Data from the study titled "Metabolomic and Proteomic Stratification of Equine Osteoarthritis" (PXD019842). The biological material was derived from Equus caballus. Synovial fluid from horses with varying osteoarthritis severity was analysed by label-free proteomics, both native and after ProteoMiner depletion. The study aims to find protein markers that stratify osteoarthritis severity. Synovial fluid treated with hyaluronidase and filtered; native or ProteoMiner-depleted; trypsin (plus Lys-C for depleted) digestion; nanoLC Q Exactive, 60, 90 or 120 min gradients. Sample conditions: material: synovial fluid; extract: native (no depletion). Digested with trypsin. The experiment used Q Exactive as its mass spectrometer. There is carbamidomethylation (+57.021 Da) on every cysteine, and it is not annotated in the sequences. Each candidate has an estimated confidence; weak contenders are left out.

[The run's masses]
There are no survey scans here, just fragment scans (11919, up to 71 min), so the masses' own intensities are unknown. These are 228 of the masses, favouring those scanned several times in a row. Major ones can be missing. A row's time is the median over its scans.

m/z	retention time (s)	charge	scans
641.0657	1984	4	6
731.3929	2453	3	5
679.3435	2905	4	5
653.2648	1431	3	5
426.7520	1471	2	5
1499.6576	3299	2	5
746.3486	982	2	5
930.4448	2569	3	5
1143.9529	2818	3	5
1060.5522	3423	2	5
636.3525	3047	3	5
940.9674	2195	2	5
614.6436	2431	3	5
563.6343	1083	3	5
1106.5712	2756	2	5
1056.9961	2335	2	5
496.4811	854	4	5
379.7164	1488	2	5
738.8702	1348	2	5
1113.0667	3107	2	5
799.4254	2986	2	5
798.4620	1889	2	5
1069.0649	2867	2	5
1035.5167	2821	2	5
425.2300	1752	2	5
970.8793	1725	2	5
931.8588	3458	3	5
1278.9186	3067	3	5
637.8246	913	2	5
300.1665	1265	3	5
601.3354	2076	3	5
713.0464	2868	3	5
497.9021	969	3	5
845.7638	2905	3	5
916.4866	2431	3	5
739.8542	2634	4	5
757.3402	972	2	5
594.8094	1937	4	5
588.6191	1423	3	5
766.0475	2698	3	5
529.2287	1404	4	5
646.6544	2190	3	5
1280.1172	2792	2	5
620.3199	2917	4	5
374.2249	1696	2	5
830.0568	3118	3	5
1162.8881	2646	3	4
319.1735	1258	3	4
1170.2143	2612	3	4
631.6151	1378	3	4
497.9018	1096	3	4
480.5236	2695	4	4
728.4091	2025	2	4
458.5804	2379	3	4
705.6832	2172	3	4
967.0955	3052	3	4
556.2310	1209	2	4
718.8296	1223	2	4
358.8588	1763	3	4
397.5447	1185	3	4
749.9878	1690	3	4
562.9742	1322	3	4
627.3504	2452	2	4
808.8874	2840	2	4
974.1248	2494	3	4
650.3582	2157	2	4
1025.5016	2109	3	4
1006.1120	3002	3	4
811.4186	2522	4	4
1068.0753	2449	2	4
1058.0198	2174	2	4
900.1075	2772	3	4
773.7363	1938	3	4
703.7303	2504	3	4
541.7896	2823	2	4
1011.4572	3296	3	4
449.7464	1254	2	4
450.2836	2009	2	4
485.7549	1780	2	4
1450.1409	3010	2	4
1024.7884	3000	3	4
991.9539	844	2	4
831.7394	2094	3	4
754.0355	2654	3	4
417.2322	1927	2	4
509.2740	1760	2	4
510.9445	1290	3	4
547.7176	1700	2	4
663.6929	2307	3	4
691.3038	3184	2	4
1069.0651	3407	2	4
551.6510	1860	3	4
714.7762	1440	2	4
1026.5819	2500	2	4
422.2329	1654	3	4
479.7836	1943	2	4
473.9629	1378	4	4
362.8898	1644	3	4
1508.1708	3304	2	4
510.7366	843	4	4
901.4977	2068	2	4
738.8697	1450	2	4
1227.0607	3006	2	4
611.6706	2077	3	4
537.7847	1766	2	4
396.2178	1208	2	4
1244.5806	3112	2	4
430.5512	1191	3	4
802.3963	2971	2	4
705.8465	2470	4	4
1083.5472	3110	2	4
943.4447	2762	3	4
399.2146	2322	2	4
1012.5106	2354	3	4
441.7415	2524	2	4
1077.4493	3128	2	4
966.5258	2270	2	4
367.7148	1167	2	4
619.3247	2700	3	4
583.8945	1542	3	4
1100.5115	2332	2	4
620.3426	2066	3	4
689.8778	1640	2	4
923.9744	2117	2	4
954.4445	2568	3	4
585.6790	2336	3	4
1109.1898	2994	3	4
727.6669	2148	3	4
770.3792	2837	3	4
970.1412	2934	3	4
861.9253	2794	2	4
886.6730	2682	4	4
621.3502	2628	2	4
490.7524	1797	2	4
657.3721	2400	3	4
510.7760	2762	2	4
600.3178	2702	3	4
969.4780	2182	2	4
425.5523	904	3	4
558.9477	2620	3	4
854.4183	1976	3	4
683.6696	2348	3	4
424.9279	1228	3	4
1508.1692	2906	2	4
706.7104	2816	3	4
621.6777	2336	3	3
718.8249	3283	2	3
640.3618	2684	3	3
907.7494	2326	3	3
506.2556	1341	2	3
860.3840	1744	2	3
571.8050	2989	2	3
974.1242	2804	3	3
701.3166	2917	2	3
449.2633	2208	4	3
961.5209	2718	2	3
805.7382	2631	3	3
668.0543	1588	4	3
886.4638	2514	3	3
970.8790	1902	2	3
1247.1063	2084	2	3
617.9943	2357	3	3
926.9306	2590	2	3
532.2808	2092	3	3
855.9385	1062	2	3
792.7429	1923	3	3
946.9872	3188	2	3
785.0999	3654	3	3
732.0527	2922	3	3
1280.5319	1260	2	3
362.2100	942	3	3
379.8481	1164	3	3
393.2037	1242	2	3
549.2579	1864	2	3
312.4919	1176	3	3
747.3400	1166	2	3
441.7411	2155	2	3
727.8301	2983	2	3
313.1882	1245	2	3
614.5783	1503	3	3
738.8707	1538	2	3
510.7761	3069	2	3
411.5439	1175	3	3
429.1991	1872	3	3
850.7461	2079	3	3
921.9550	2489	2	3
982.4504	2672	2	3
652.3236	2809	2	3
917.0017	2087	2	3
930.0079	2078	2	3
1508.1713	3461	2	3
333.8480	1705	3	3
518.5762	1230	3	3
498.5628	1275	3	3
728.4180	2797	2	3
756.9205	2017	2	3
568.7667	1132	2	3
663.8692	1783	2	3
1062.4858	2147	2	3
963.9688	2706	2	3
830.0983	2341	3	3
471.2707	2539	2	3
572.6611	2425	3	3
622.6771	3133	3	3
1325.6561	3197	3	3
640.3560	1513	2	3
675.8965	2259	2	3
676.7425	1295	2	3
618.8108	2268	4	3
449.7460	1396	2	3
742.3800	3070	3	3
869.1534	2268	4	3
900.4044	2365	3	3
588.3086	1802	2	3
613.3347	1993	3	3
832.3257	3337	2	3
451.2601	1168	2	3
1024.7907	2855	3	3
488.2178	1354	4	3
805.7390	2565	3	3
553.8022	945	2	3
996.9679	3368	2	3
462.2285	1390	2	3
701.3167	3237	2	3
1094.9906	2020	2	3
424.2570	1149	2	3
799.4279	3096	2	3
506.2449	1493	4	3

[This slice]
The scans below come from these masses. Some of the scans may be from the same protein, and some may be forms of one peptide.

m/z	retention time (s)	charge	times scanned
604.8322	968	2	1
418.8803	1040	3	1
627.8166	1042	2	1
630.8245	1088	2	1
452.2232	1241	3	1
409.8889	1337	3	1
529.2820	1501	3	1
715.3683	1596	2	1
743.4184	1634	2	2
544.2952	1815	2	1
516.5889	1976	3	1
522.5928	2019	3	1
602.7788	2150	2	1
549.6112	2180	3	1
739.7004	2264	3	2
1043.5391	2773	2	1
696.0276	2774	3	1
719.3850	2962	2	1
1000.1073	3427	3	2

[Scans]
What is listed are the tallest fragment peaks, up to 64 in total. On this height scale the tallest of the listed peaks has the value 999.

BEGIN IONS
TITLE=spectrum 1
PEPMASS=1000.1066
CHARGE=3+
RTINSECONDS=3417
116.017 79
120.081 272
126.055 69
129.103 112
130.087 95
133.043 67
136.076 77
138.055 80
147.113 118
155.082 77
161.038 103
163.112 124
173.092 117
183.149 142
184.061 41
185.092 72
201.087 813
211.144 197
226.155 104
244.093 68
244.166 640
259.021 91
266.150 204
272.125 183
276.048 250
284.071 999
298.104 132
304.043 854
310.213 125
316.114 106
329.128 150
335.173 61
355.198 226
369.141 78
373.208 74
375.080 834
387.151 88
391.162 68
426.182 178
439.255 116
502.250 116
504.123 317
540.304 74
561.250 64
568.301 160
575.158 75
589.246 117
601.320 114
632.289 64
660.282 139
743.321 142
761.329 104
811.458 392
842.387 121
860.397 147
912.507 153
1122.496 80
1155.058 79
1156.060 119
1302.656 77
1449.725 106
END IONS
Candidate: no reliable match

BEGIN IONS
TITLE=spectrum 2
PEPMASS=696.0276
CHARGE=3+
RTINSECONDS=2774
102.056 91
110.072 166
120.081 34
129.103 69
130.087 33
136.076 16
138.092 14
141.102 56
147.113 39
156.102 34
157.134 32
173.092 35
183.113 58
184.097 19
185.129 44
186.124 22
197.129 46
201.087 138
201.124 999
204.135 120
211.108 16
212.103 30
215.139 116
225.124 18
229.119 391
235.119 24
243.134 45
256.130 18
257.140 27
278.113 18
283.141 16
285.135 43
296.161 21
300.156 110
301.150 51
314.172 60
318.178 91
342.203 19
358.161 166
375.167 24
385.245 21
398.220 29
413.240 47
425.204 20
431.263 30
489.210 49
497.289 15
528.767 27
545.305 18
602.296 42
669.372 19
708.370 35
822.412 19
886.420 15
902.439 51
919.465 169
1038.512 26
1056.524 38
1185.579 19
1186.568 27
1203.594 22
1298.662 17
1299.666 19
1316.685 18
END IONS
Candidate: DLEIAEVLFHPNYNINGK, probability 0.99
Explained peaks: imm E = 102.056, imm H = 110.072, imm F = 120.081, y1-18 = 129.103, y1-17 = 130.087, imm Y = 136.076, y1 = 147.113, int IA-28 = 157.134, int AE-28 = 173.092, int IA = 185.129, y2-18 = 186.124, int AE = 201.087, a2 = 201.124, y2 = 204.135, b2-18 = 211.108, int PN = 212.103, int LE-28 = 215.139, int LE-18 = 225.124, b2 = 229.119, int HP = 235.119, int LE = 243.134, int FH-28 = 257.140, int NY = 278.113, int FH = 285.135, int EIA-18 = 296.161, int AEV = 300.156, y3-17 = 301.150, int EIA = 314.172, y3 = 318.178, int EVL = 342.203, b3 = 358.161, int PNY = 375.167, int LFH = 398.220, int IAEV = 413.240, y4 = 431.263, int PNYN = 489.210, int VLFH = 497.289, y9(2+) = 528.767, y5 = 545.305, y10(2+) = 602.296, y6 = 708.370, y7 = 822.412, y8-17 = 902.439, y8 = 919.465, y9 = 1056.524, y10-17 = 1186.568, y10 = 1203.594, y11 = 1316.685

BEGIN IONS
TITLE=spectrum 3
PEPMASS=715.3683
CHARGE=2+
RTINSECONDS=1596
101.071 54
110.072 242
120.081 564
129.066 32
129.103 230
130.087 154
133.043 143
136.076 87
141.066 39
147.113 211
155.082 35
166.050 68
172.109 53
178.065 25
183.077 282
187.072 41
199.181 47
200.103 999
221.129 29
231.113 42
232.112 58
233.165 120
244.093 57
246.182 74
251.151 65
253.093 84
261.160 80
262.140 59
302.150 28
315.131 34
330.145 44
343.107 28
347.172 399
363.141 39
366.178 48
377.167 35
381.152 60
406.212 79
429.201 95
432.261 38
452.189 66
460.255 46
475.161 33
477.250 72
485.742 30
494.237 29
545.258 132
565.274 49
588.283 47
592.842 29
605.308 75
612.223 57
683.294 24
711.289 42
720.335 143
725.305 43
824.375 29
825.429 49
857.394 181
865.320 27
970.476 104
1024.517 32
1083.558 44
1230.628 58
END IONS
Candidate: AQFILHDQACVK, probability 0.99
Explained peaks: imm Q = 101.071, imm H = 110.072, imm F = 120.081, y1-18 = 129.103, y1-17 = 130.087, imm C(cam) = 133.043, y1 = 147.113, a2 = 172.109, b2-17 = 183.077, b2 = 200.103, int FI-28 = 233.165, int DQ = 244.093, y2 = 246.182, int LH = 251.151, int HD = 253.093, int FI = 261.160, int DQA = 315.131, b3-17 = 330.145, b3 = 347.172, int LHD = 366.178, int HDQ = 381.152, y3 = 406.212, y7(2+) = 429.201, a4 = 432.261, int HDQA = 452.189, b4 = 460.255, int DQAC = 475.161, y4 = 477.250, y8(2+) = 485.742, int LHDQ = 494.237, y5-17 = 588.283, y5 = 605.308, y6 = 720.335, b7 = 825.429, y7 = 857.394, y8 = 970.476, b9 = 1024.517, y9 = 1083.558, y10 = 1230.628

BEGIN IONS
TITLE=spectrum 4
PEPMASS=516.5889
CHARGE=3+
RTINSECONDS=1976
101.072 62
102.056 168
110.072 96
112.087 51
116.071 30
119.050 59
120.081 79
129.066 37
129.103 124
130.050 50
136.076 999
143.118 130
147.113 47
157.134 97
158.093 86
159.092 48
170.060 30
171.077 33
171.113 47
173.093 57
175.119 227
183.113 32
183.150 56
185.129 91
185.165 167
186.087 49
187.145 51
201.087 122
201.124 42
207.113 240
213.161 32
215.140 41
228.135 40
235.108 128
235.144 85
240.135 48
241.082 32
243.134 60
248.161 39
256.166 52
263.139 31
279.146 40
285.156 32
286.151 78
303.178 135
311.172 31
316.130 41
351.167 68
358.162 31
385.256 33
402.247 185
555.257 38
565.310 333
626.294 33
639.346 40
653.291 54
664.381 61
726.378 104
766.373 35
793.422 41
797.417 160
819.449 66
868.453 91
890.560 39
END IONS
Candidate: [-17.0265]-QKWEAEEVYVQR, probability 0.99
Explained peaks: imm Q = 101.072, imm E = 102.056, imm R-17 = 112.087, imm Y = 136.076, y1-17 = 158.093, imm W = 159.092, int EA-28 = 173.093, y1 = 175.119, int EA = 201.087, int VQ = 228.135, int VY-28 = 235.144, b2 = 240.135, int VY = 263.139, y2-17 = 286.151, y2 = 303.178, int WE = 316.130, int EEV = 358.162, y3 = 402.247, b4 = 555.257, y4 = 565.310, b5 = 626.294, y5 = 664.381, y6 = 793.422

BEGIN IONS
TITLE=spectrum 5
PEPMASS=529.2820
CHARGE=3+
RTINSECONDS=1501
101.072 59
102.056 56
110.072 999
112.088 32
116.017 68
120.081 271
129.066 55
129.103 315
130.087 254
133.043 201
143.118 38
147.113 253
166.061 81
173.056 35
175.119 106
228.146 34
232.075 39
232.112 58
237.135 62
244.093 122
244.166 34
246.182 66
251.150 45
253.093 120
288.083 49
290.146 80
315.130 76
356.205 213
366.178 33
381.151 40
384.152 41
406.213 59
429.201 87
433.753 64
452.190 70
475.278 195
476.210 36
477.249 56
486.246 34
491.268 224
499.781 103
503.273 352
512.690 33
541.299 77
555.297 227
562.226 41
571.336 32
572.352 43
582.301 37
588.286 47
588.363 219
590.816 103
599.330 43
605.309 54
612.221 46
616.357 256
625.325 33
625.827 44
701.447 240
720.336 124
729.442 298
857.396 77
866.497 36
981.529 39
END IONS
Relative to scan 3, the neutral mass is about 156.10 Da heavier. The peaks in common include scan 3's y1, y2, y3, y4, y5, y6, y7 and y7(2+). Shifted by that mass: scan 3's b2 to 356.205 (b3 here), b3 to 503.273 (b4 here), b4 to 616.357 (b5 here), b7 to 981.529 (b8 here).
Candidate: RAQFILHDQACVK, probability 0.99
Explained peaks: imm Q = 101.072, imm H = 110.072, imm R-17 = 112.088, imm F = 120.081, y1-18 = 129.103, y1-17 = 130.087, imm C(cam) = 133.043, y1 = 147.113, b2 = 228.146, int AC = 232.075, int DQ = 244.093, y2 = 246.182, int LH = 251.150, int HD = 253.093, int DQA = 315.130, b3 = 356.205, int LHD = 366.178, int HDQ = 381.151, y3 = 406.213, y7(2+) = 429.201, b7(2+) = 433.753, int HDQA = 452.190, a4 = 475.278, y4 = 477.249, b4-17 = 486.246, b8(2+) = 491.268, b4 = 503.273, b9(2+) = 555.297, b10-17(2+) = 582.301, y5-17 = 588.286, a5 = 588.363, b10(2+) = 590.816, b5-17 = 599.330, y5 = 605.309, b5 = 616.357, a6 = 701.447, y6 = 720.336, b6 = 729.442, y7 = 857.396, b7 = 866.497, b8 = 981.529

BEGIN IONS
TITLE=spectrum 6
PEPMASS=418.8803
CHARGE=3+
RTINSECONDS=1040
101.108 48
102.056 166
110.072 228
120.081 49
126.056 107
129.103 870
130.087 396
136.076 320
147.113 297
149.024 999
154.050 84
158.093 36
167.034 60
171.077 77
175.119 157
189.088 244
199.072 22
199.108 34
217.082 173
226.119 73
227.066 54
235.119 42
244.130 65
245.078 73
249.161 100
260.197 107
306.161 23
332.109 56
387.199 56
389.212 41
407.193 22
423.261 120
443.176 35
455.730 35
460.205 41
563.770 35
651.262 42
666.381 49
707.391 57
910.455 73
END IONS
Candidate: KSEDEDKYLK, probability 0.99
Explained peaks: a1 = 101.108, imm E = 102.056, y1-18 = 129.103, y1-17 = 130.087, imm Y = 136.076, y1 = 147.113, b2-17 = 199.108, y2 = 260.197, int SED = 332.109, y6-18(2+) = 389.212, int DKY = 407.193, y3 = 423.261, b4-17 = 443.176, y7(2+) = 455.730, b4 = 460.205, y9(2+) = 563.770, y5 = 666.381, y7 = 910.455

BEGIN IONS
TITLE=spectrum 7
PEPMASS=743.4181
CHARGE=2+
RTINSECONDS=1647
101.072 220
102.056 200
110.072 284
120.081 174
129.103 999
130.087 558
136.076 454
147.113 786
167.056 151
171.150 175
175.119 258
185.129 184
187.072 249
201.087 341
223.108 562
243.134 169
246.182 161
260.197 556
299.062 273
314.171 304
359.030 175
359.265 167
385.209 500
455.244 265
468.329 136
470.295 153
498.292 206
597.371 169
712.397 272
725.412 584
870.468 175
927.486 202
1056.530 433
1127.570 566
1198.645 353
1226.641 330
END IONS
Candidate: RVVIEDGTGEAVLK, probability 0.99
Explained peaks: imm E = 102.056, y1-18 = 129.103, y1-17 = 130.087, y1 = 147.113, int GE = 187.072, int EA = 201.087, int IE = 243.134, y2 = 260.197, y3 = 359.265, b7(2+) = 385.209, b9-18(2+) = 455.244, b4 = 468.329, b5 = 597.371, b6 = 712.397, b8 = 870.468, b9 = 927.486, b10 = 1056.530, b11 = 1127.570, a12 = 1198.645, b12 = 1226.641

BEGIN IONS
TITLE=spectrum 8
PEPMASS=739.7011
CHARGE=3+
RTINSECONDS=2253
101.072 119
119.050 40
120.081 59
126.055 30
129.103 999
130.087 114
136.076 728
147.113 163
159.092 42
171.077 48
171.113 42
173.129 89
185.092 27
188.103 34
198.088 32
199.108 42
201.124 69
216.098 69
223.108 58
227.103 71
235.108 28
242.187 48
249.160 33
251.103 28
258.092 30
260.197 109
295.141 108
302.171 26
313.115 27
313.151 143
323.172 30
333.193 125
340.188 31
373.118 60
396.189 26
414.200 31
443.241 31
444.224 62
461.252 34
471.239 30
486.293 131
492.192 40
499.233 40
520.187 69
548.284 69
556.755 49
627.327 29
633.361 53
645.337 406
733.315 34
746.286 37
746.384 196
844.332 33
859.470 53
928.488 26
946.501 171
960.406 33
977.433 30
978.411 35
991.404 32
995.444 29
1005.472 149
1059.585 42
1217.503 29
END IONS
Candidate: QSN[+0.9840]GKYAASSYLSLTPSQWK, probability 0.85 or another sequence or form, probability 0.15
Explained peaks: a1 = 101.072, y1-18 = 129.103, y1-17 = 130.087, imm Y = 136.076, y1 = 147.113, imm W = 159.092, int TP-28 = 171.113, int LS-28 = 173.129, int PS = 185.092, a2 = 188.103, b2-18 = 198.088, int TP = 199.108, int LS = 201.124, b2 = 216.098, int SY-28 = 223.108, int YA = 235.108, int SY = 251.103, int PSQ-18 = 295.141, int SLT = 302.171, b3-18 = 313.115, int PSQ = 313.151, y5(2+) = 323.172, y2 = 333.193, int TPSQ = 414.200, y3-18 = 443.241, y3-17 = 444.224, y3 = 461.252, int PSQW = 499.233, y4 = 548.284, y5-18 = 627.327, y5 = 645.337, b7-17 = 733.315, y6 = 746.384, y7 = 859.470, y8-18 = 928.488, y8 = 946.501, b10-18 = 977.433, b10-17 = 978.411, b10 = 995.444, y9 = 1059.585

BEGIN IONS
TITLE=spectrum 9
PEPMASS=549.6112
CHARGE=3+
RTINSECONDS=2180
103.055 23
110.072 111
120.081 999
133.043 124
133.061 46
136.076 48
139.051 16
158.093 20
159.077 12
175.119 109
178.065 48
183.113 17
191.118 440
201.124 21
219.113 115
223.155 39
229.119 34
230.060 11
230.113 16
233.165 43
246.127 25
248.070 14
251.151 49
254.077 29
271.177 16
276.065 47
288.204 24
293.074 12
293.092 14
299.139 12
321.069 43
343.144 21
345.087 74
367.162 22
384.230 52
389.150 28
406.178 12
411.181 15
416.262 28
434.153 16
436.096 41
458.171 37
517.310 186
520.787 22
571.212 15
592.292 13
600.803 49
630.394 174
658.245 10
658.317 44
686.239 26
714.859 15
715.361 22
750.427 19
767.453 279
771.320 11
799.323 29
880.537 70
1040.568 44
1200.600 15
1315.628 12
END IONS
Candidate: AFLDCCIHITQLR, probability 0.99
Explained peaks: imm H = 110.072, imm F = 120.081, imm C(cam) = 133.043, y1-17 = 158.093, y1 = 175.119, a2 = 191.118, int LD-28 = 201.124, b2 = 219.113, int IH-28 = 223.155, int LD = 229.119, int TQ = 230.113, int DC-28 = 248.070, int IH = 251.151, y2-17 = 271.177, int DC = 276.065, y2 = 288.204, int CC-28 = 293.074, int CC = 321.069, y6(2+) = 384.230, int LDC = 389.150, int CIH = 411.181, y3 = 416.262, int CCI = 434.153, int DCC = 436.096, y4 = 517.310, y8(2+) = 520.787, int CCIH = 571.212, y9-17(2+) = 592.292, y9(2+) = 600.803, y5 = 630.394, y10(2+) = 658.317, y11(2+) = 714.859, y11(2+)+i = 715.361, y6-17 = 750.427, y6 = 767.453, y7 = 880.537, y8 = 1040.568, y9 = 1200.600, y10 = 1315.628

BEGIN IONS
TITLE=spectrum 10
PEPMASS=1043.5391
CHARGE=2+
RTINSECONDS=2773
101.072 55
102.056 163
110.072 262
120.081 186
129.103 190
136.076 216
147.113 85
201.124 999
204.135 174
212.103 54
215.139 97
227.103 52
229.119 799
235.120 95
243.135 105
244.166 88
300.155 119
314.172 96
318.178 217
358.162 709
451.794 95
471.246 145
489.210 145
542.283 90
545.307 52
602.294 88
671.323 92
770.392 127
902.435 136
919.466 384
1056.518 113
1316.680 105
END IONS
The same neutral mass as scan 2, at another charge and at about the same time. Shared peaks include that scan's y1, y2, y3, y5, y8, y9, y10(2+) and y11.
Candidate: DLEIAEVLFHPNYNINGK, probability 0.99
Explained peaks: imm E = 102.056, imm H = 110.072, imm F = 120.081, y1-18 = 129.103, imm Y = 136.076, y1 = 147.113, a2 = 201.124, y2 = 204.135, int PN = 212.103, int LE-28 = 215.139, b2 = 229.119, int HP = 235.120, int LE = 243.135, int AEV = 300.155, int EIA = 314.172, y3 = 318.178, b3 = 358.162, b4 = 471.246, int PNYN = 489.210, b5 = 542.283, y5 = 545.307, y10(2+) = 602.294, b6 = 671.323, b7 = 770.392, y8-17 = 902.435, y8 = 919.466, y9 = 1056.518, y11 = 1316.680

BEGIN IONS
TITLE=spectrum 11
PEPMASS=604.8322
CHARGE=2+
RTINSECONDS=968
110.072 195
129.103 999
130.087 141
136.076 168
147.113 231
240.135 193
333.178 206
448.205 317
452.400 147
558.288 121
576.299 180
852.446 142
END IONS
Candidate: KEVYIKN[+0.9840]GEK, probability 0.98
Explained peaks: y1-18 = 129.103, y1-17 = 130.087, imm Y = 136.076, y1 = 147.113, b2-18 = 240.135, y3 = 333.178, y4 = 448.205, y5-18 = 558.288, y5 = 576.299, y7 = 852.446

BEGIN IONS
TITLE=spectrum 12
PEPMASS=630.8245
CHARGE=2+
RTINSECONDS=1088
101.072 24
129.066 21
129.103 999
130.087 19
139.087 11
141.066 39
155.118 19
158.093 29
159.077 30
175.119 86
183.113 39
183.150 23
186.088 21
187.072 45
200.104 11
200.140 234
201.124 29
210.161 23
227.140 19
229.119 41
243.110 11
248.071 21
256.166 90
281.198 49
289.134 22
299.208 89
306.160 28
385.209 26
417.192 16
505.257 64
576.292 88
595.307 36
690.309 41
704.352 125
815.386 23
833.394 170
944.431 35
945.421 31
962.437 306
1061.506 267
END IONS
Candidate: AKVEEQAAQMR, probability 0.99
Explained peaks: imm Q = 101.072, y1-17 = 158.093, y1 = 175.119, b2-17 = 183.113, int QA = 200.104, b2 = 200.140, int VE-28 = 201.124, int VE = 229.119, b3-18 = 281.198, y2-17 = 289.134, b3 = 299.208, y2 = 306.160, y3-17 = 417.192, y4 = 505.257, y5 = 576.292, y10(2+) = 595.307, y6 = 704.352, y7-18 = 815.386, y7 = 833.394, y8-18 = 944.431, y8 = 962.437, y9 = 1061.506

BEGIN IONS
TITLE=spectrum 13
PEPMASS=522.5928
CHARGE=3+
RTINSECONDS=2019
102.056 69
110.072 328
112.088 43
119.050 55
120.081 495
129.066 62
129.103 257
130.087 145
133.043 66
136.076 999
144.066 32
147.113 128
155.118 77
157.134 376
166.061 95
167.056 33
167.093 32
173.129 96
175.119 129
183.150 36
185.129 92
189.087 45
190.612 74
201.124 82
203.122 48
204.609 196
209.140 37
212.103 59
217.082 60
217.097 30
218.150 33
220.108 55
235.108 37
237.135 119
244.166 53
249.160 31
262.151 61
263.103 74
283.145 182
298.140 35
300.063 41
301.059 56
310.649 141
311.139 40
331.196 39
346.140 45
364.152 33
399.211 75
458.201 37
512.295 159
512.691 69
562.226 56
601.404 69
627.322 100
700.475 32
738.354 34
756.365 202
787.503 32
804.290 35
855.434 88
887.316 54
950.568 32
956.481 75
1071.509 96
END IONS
Candidate: ALYFDTVEDIHSR, probability 0.99
Explained peaks: imm E = 102.056, imm H = 110.072, imm R-17 = 112.088, imm F = 120.081, imm Y = 136.076, a2 = 157.134, int TV-28 = 173.129, y1 = 175.119, b2 = 185.129, int DT-28 = 189.087, int TV = 201.124, int DT = 217.082, int FD-28 = 235.108, y2 = 262.151, int FD = 263.103, int YF-28 = 283.145, int YF = 311.139, int FDT-18 = 346.140, int FDT = 364.152, y3 = 399.211, y4 = 512.295, y5 = 627.322, y6-18 = 738.354, y6 = 756.365, y7 = 855.434, y8 = 956.481, y9 = 1071.509

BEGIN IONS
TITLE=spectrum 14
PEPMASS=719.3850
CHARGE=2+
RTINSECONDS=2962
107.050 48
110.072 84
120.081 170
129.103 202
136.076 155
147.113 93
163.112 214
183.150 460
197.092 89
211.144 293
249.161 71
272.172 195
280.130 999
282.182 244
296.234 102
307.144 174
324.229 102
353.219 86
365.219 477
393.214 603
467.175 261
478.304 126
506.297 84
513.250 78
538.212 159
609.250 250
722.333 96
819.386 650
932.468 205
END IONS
Candidate: [-17.0265]-QAPLILPLAACCK, probability 0.99
Explained peaks: y1-18 = 129.103, y1 = 147.113, int PL-28 = 183.150, int PL = 211.144, b3 = 280.130, int APL = 282.182, y2 = 307.144, int PLI = 324.229, int PLAA = 353.219, a4 = 365.219, b4 = 393.214, y3 = 467.175, a5 = 478.304, b5 = 506.297, int PLAAC = 513.250, y4 = 538.212, y5 = 609.250, y6 = 722.333, y7 = 819.386, y8 = 932.468

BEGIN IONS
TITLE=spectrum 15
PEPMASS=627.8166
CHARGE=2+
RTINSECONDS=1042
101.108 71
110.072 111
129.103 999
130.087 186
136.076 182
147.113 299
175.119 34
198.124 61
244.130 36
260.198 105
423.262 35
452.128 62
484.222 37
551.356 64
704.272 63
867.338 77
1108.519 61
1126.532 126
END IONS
Same neutral mass as scan 6, in a different charge state and at about the same time. Shared peaks include scan 6's y1, y2 and y3.
Candidate: KSEDEDKYLK, probability 0.99
Explained peaks: a1 = 101.108, y1-18 = 129.103, y1-17 = 130.087, imm Y = 136.076, y1 = 147.113, b2-18 = 198.124, int DK = 244.130, y2 = 260.198, y3 = 423.262, y4 = 551.356, b6 = 704.272, b9 = 1108.519, y9 = 1126.532

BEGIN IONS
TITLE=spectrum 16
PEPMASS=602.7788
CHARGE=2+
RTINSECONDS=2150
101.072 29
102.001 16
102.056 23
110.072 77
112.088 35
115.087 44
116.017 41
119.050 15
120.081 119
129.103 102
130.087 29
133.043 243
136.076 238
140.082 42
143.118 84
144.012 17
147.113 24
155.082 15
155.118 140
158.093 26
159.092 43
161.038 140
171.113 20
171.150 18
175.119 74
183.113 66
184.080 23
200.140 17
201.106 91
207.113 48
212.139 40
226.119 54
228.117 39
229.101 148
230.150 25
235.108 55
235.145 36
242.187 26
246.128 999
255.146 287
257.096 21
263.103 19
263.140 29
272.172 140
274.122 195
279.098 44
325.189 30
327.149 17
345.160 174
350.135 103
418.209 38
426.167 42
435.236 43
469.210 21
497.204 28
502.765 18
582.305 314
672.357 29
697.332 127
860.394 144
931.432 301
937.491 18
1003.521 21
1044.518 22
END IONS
Candidate: CLAYDFYPR, probability 0.99
Explained peaks: imm R-17 = 112.088, imm F = 120.081, a1 = 133.043, imm Y = 136.076, y1-17 = 158.093, y1 = 175.119, int AY-28 = 207.113, int AY = 235.108, a2 = 246.128, y2-17 = 255.146, int DF = 263.103, y2 = 272.172, b2 = 274.122, int YD = 279.098, b3-18 = 327.149, b3 = 345.160, int AYD = 350.135, y3-17 = 418.209, int YDF = 426.167, y3 = 435.236, int AYDF = 497.204, y4 = 582.305, y5 = 697.332, y6 = 860.394, y7 = 931.432, y8 = 1044.518

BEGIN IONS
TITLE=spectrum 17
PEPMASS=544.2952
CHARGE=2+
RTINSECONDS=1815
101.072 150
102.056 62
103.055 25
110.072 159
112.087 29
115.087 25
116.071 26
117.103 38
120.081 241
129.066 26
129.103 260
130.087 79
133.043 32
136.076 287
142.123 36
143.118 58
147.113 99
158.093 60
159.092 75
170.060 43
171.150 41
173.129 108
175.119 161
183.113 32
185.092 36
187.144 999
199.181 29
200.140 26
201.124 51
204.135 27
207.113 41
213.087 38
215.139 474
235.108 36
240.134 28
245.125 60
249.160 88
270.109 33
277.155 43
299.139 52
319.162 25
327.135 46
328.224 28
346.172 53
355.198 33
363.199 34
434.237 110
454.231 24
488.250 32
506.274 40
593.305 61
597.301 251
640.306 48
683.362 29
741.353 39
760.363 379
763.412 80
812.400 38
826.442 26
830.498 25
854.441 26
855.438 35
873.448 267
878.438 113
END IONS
Candidate: TLIYYATSR, probability 0.99
Explained peaks: imm R-17 = 112.087, imm Y = 136.076, y1-17 = 158.093, y1 = 175.119, a2 = 187.144, int YA-28 = 207.113, b2 = 215.139, int YA = 235.108, y2-17 = 245.125, int IY-28 = 249.160, int IY = 277.155, int YY-28 = 299.139, int YY = 327.135, b3 = 328.224, y3-17 = 346.172, y3 = 363.199, y4 = 434.237, y5 = 597.301, y6 = 760.363, b7 = 826.442, y7-18 = 855.438, y7 = 873.448

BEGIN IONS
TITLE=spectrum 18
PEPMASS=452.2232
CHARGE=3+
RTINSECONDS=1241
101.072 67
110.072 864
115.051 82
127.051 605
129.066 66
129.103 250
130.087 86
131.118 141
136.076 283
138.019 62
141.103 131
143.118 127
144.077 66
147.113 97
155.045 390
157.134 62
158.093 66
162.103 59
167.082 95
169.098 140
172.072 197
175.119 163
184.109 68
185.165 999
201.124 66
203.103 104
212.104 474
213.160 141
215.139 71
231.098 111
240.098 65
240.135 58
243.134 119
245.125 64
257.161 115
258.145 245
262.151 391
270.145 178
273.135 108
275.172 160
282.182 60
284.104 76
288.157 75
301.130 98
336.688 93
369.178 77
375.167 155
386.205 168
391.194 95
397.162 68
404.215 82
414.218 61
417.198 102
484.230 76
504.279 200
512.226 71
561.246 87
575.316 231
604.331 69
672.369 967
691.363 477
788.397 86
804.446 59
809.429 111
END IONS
Candidate: no confident match

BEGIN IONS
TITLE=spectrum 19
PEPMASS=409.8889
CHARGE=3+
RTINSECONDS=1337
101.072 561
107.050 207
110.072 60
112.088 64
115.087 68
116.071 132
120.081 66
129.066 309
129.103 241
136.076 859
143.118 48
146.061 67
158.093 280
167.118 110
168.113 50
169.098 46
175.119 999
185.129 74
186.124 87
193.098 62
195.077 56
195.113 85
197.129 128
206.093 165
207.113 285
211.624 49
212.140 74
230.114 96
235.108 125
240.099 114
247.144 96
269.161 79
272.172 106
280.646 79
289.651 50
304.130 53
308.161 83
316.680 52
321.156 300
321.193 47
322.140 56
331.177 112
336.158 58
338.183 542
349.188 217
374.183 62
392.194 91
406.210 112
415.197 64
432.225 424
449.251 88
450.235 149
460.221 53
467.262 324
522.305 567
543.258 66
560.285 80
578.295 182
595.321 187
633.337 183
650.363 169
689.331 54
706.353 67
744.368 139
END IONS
Candidate: KGYTQQLAYR, probability 0.99
Explained peaks: imm Q = 101.072, imm R-17 = 112.088, imm Y = 136.076, y1-17 = 158.093, b2-18 = 168.113, b2-17 = 169.098, y1 = 175.119, int LA = 185.129, b2 = 186.124, int AY-28 = 207.113, int TQ = 230.114, int AY = 235.108, b5-18(2+) = 280.646, b5(2+) = 289.651, int GYT-18 = 304.130, y2-17 = 321.156, a3 = 321.193, int GYT = 322.140, b3-18 = 331.177, y2 = 338.183, b3 = 349.188, y3-17 = 392.194, b4-18 = 432.225, b4 = 450.235, y4 = 522.305, b5-18 = 560.285, b5 = 578.295, y5-17 = 633.337, y5 = 650.363, b6-17 = 689.331, b6 = 706.353

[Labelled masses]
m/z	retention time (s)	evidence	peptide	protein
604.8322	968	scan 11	KEVYIKN[+0.9840]GEK	CFB
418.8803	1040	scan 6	KSEDEDKYLK	SPP1
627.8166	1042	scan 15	KSEDEDKYLK	SPP1
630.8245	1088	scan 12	AKVEEQAAQMR	APOE
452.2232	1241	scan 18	unassigned	-
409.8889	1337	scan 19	KGYTQQLAYR	Complement C3 (A0A9L0RG95)
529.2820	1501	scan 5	RAQFILHDQACVK	a variant or close relative of Complement C3 (A0A9L0RG95)
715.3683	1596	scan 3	AQFILHDQACVK	a variant or close relative of Complement C3 (A0A9L0RG95)
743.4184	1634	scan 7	RVVIEDGTGEAVLK	Complement C3 (A0A9L0RG95)
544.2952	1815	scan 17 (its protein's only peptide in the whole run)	TLIYYATSR	IGL (rests on one peptide)
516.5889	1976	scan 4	[-17.0265]-QKWEAEEVYVQR	AZGP1
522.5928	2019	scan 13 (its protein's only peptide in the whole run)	ALYFDTVEDIHSR	SERPINB1 (rests on one peptide)
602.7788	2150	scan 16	CLAYDFYPR	AZGP1
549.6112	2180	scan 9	AFLDCCIHITQLR	a variant or close relative of Complement C3 (A0A9L0RG95)
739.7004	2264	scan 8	QSN[+0.9840]GKYAASSYLSLTPSQWK	a variant or close relative of IGL
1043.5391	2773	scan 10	DLEIAEVLFHPNYNINGK	CFB
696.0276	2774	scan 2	DLEIAEVLFHPNYNINGK	CFB
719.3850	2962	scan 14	[-17.0265]-QAPLILPLAACCK	IGHE
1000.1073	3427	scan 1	unassigned	-

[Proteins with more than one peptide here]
- Scans 2, 10 and 11: 2 peptides of Complement factor B (CFB, A0A3Q2IDD2). These scans cover residues 547-564 and 647-656 of its 768 residues.
- Scans 3, 5, 7, 9 and 19: 5 peptides of Complement C3 (C3, A0A9L0RG95) or of its close relatives.
- Scans 4 and 16: 2 peptides of Zinc-alpha-2-glycoprotein (AZGP1, A0A3Q2I8Y6). These scans cover residues 191-202 and 250-258 of its 337 residues.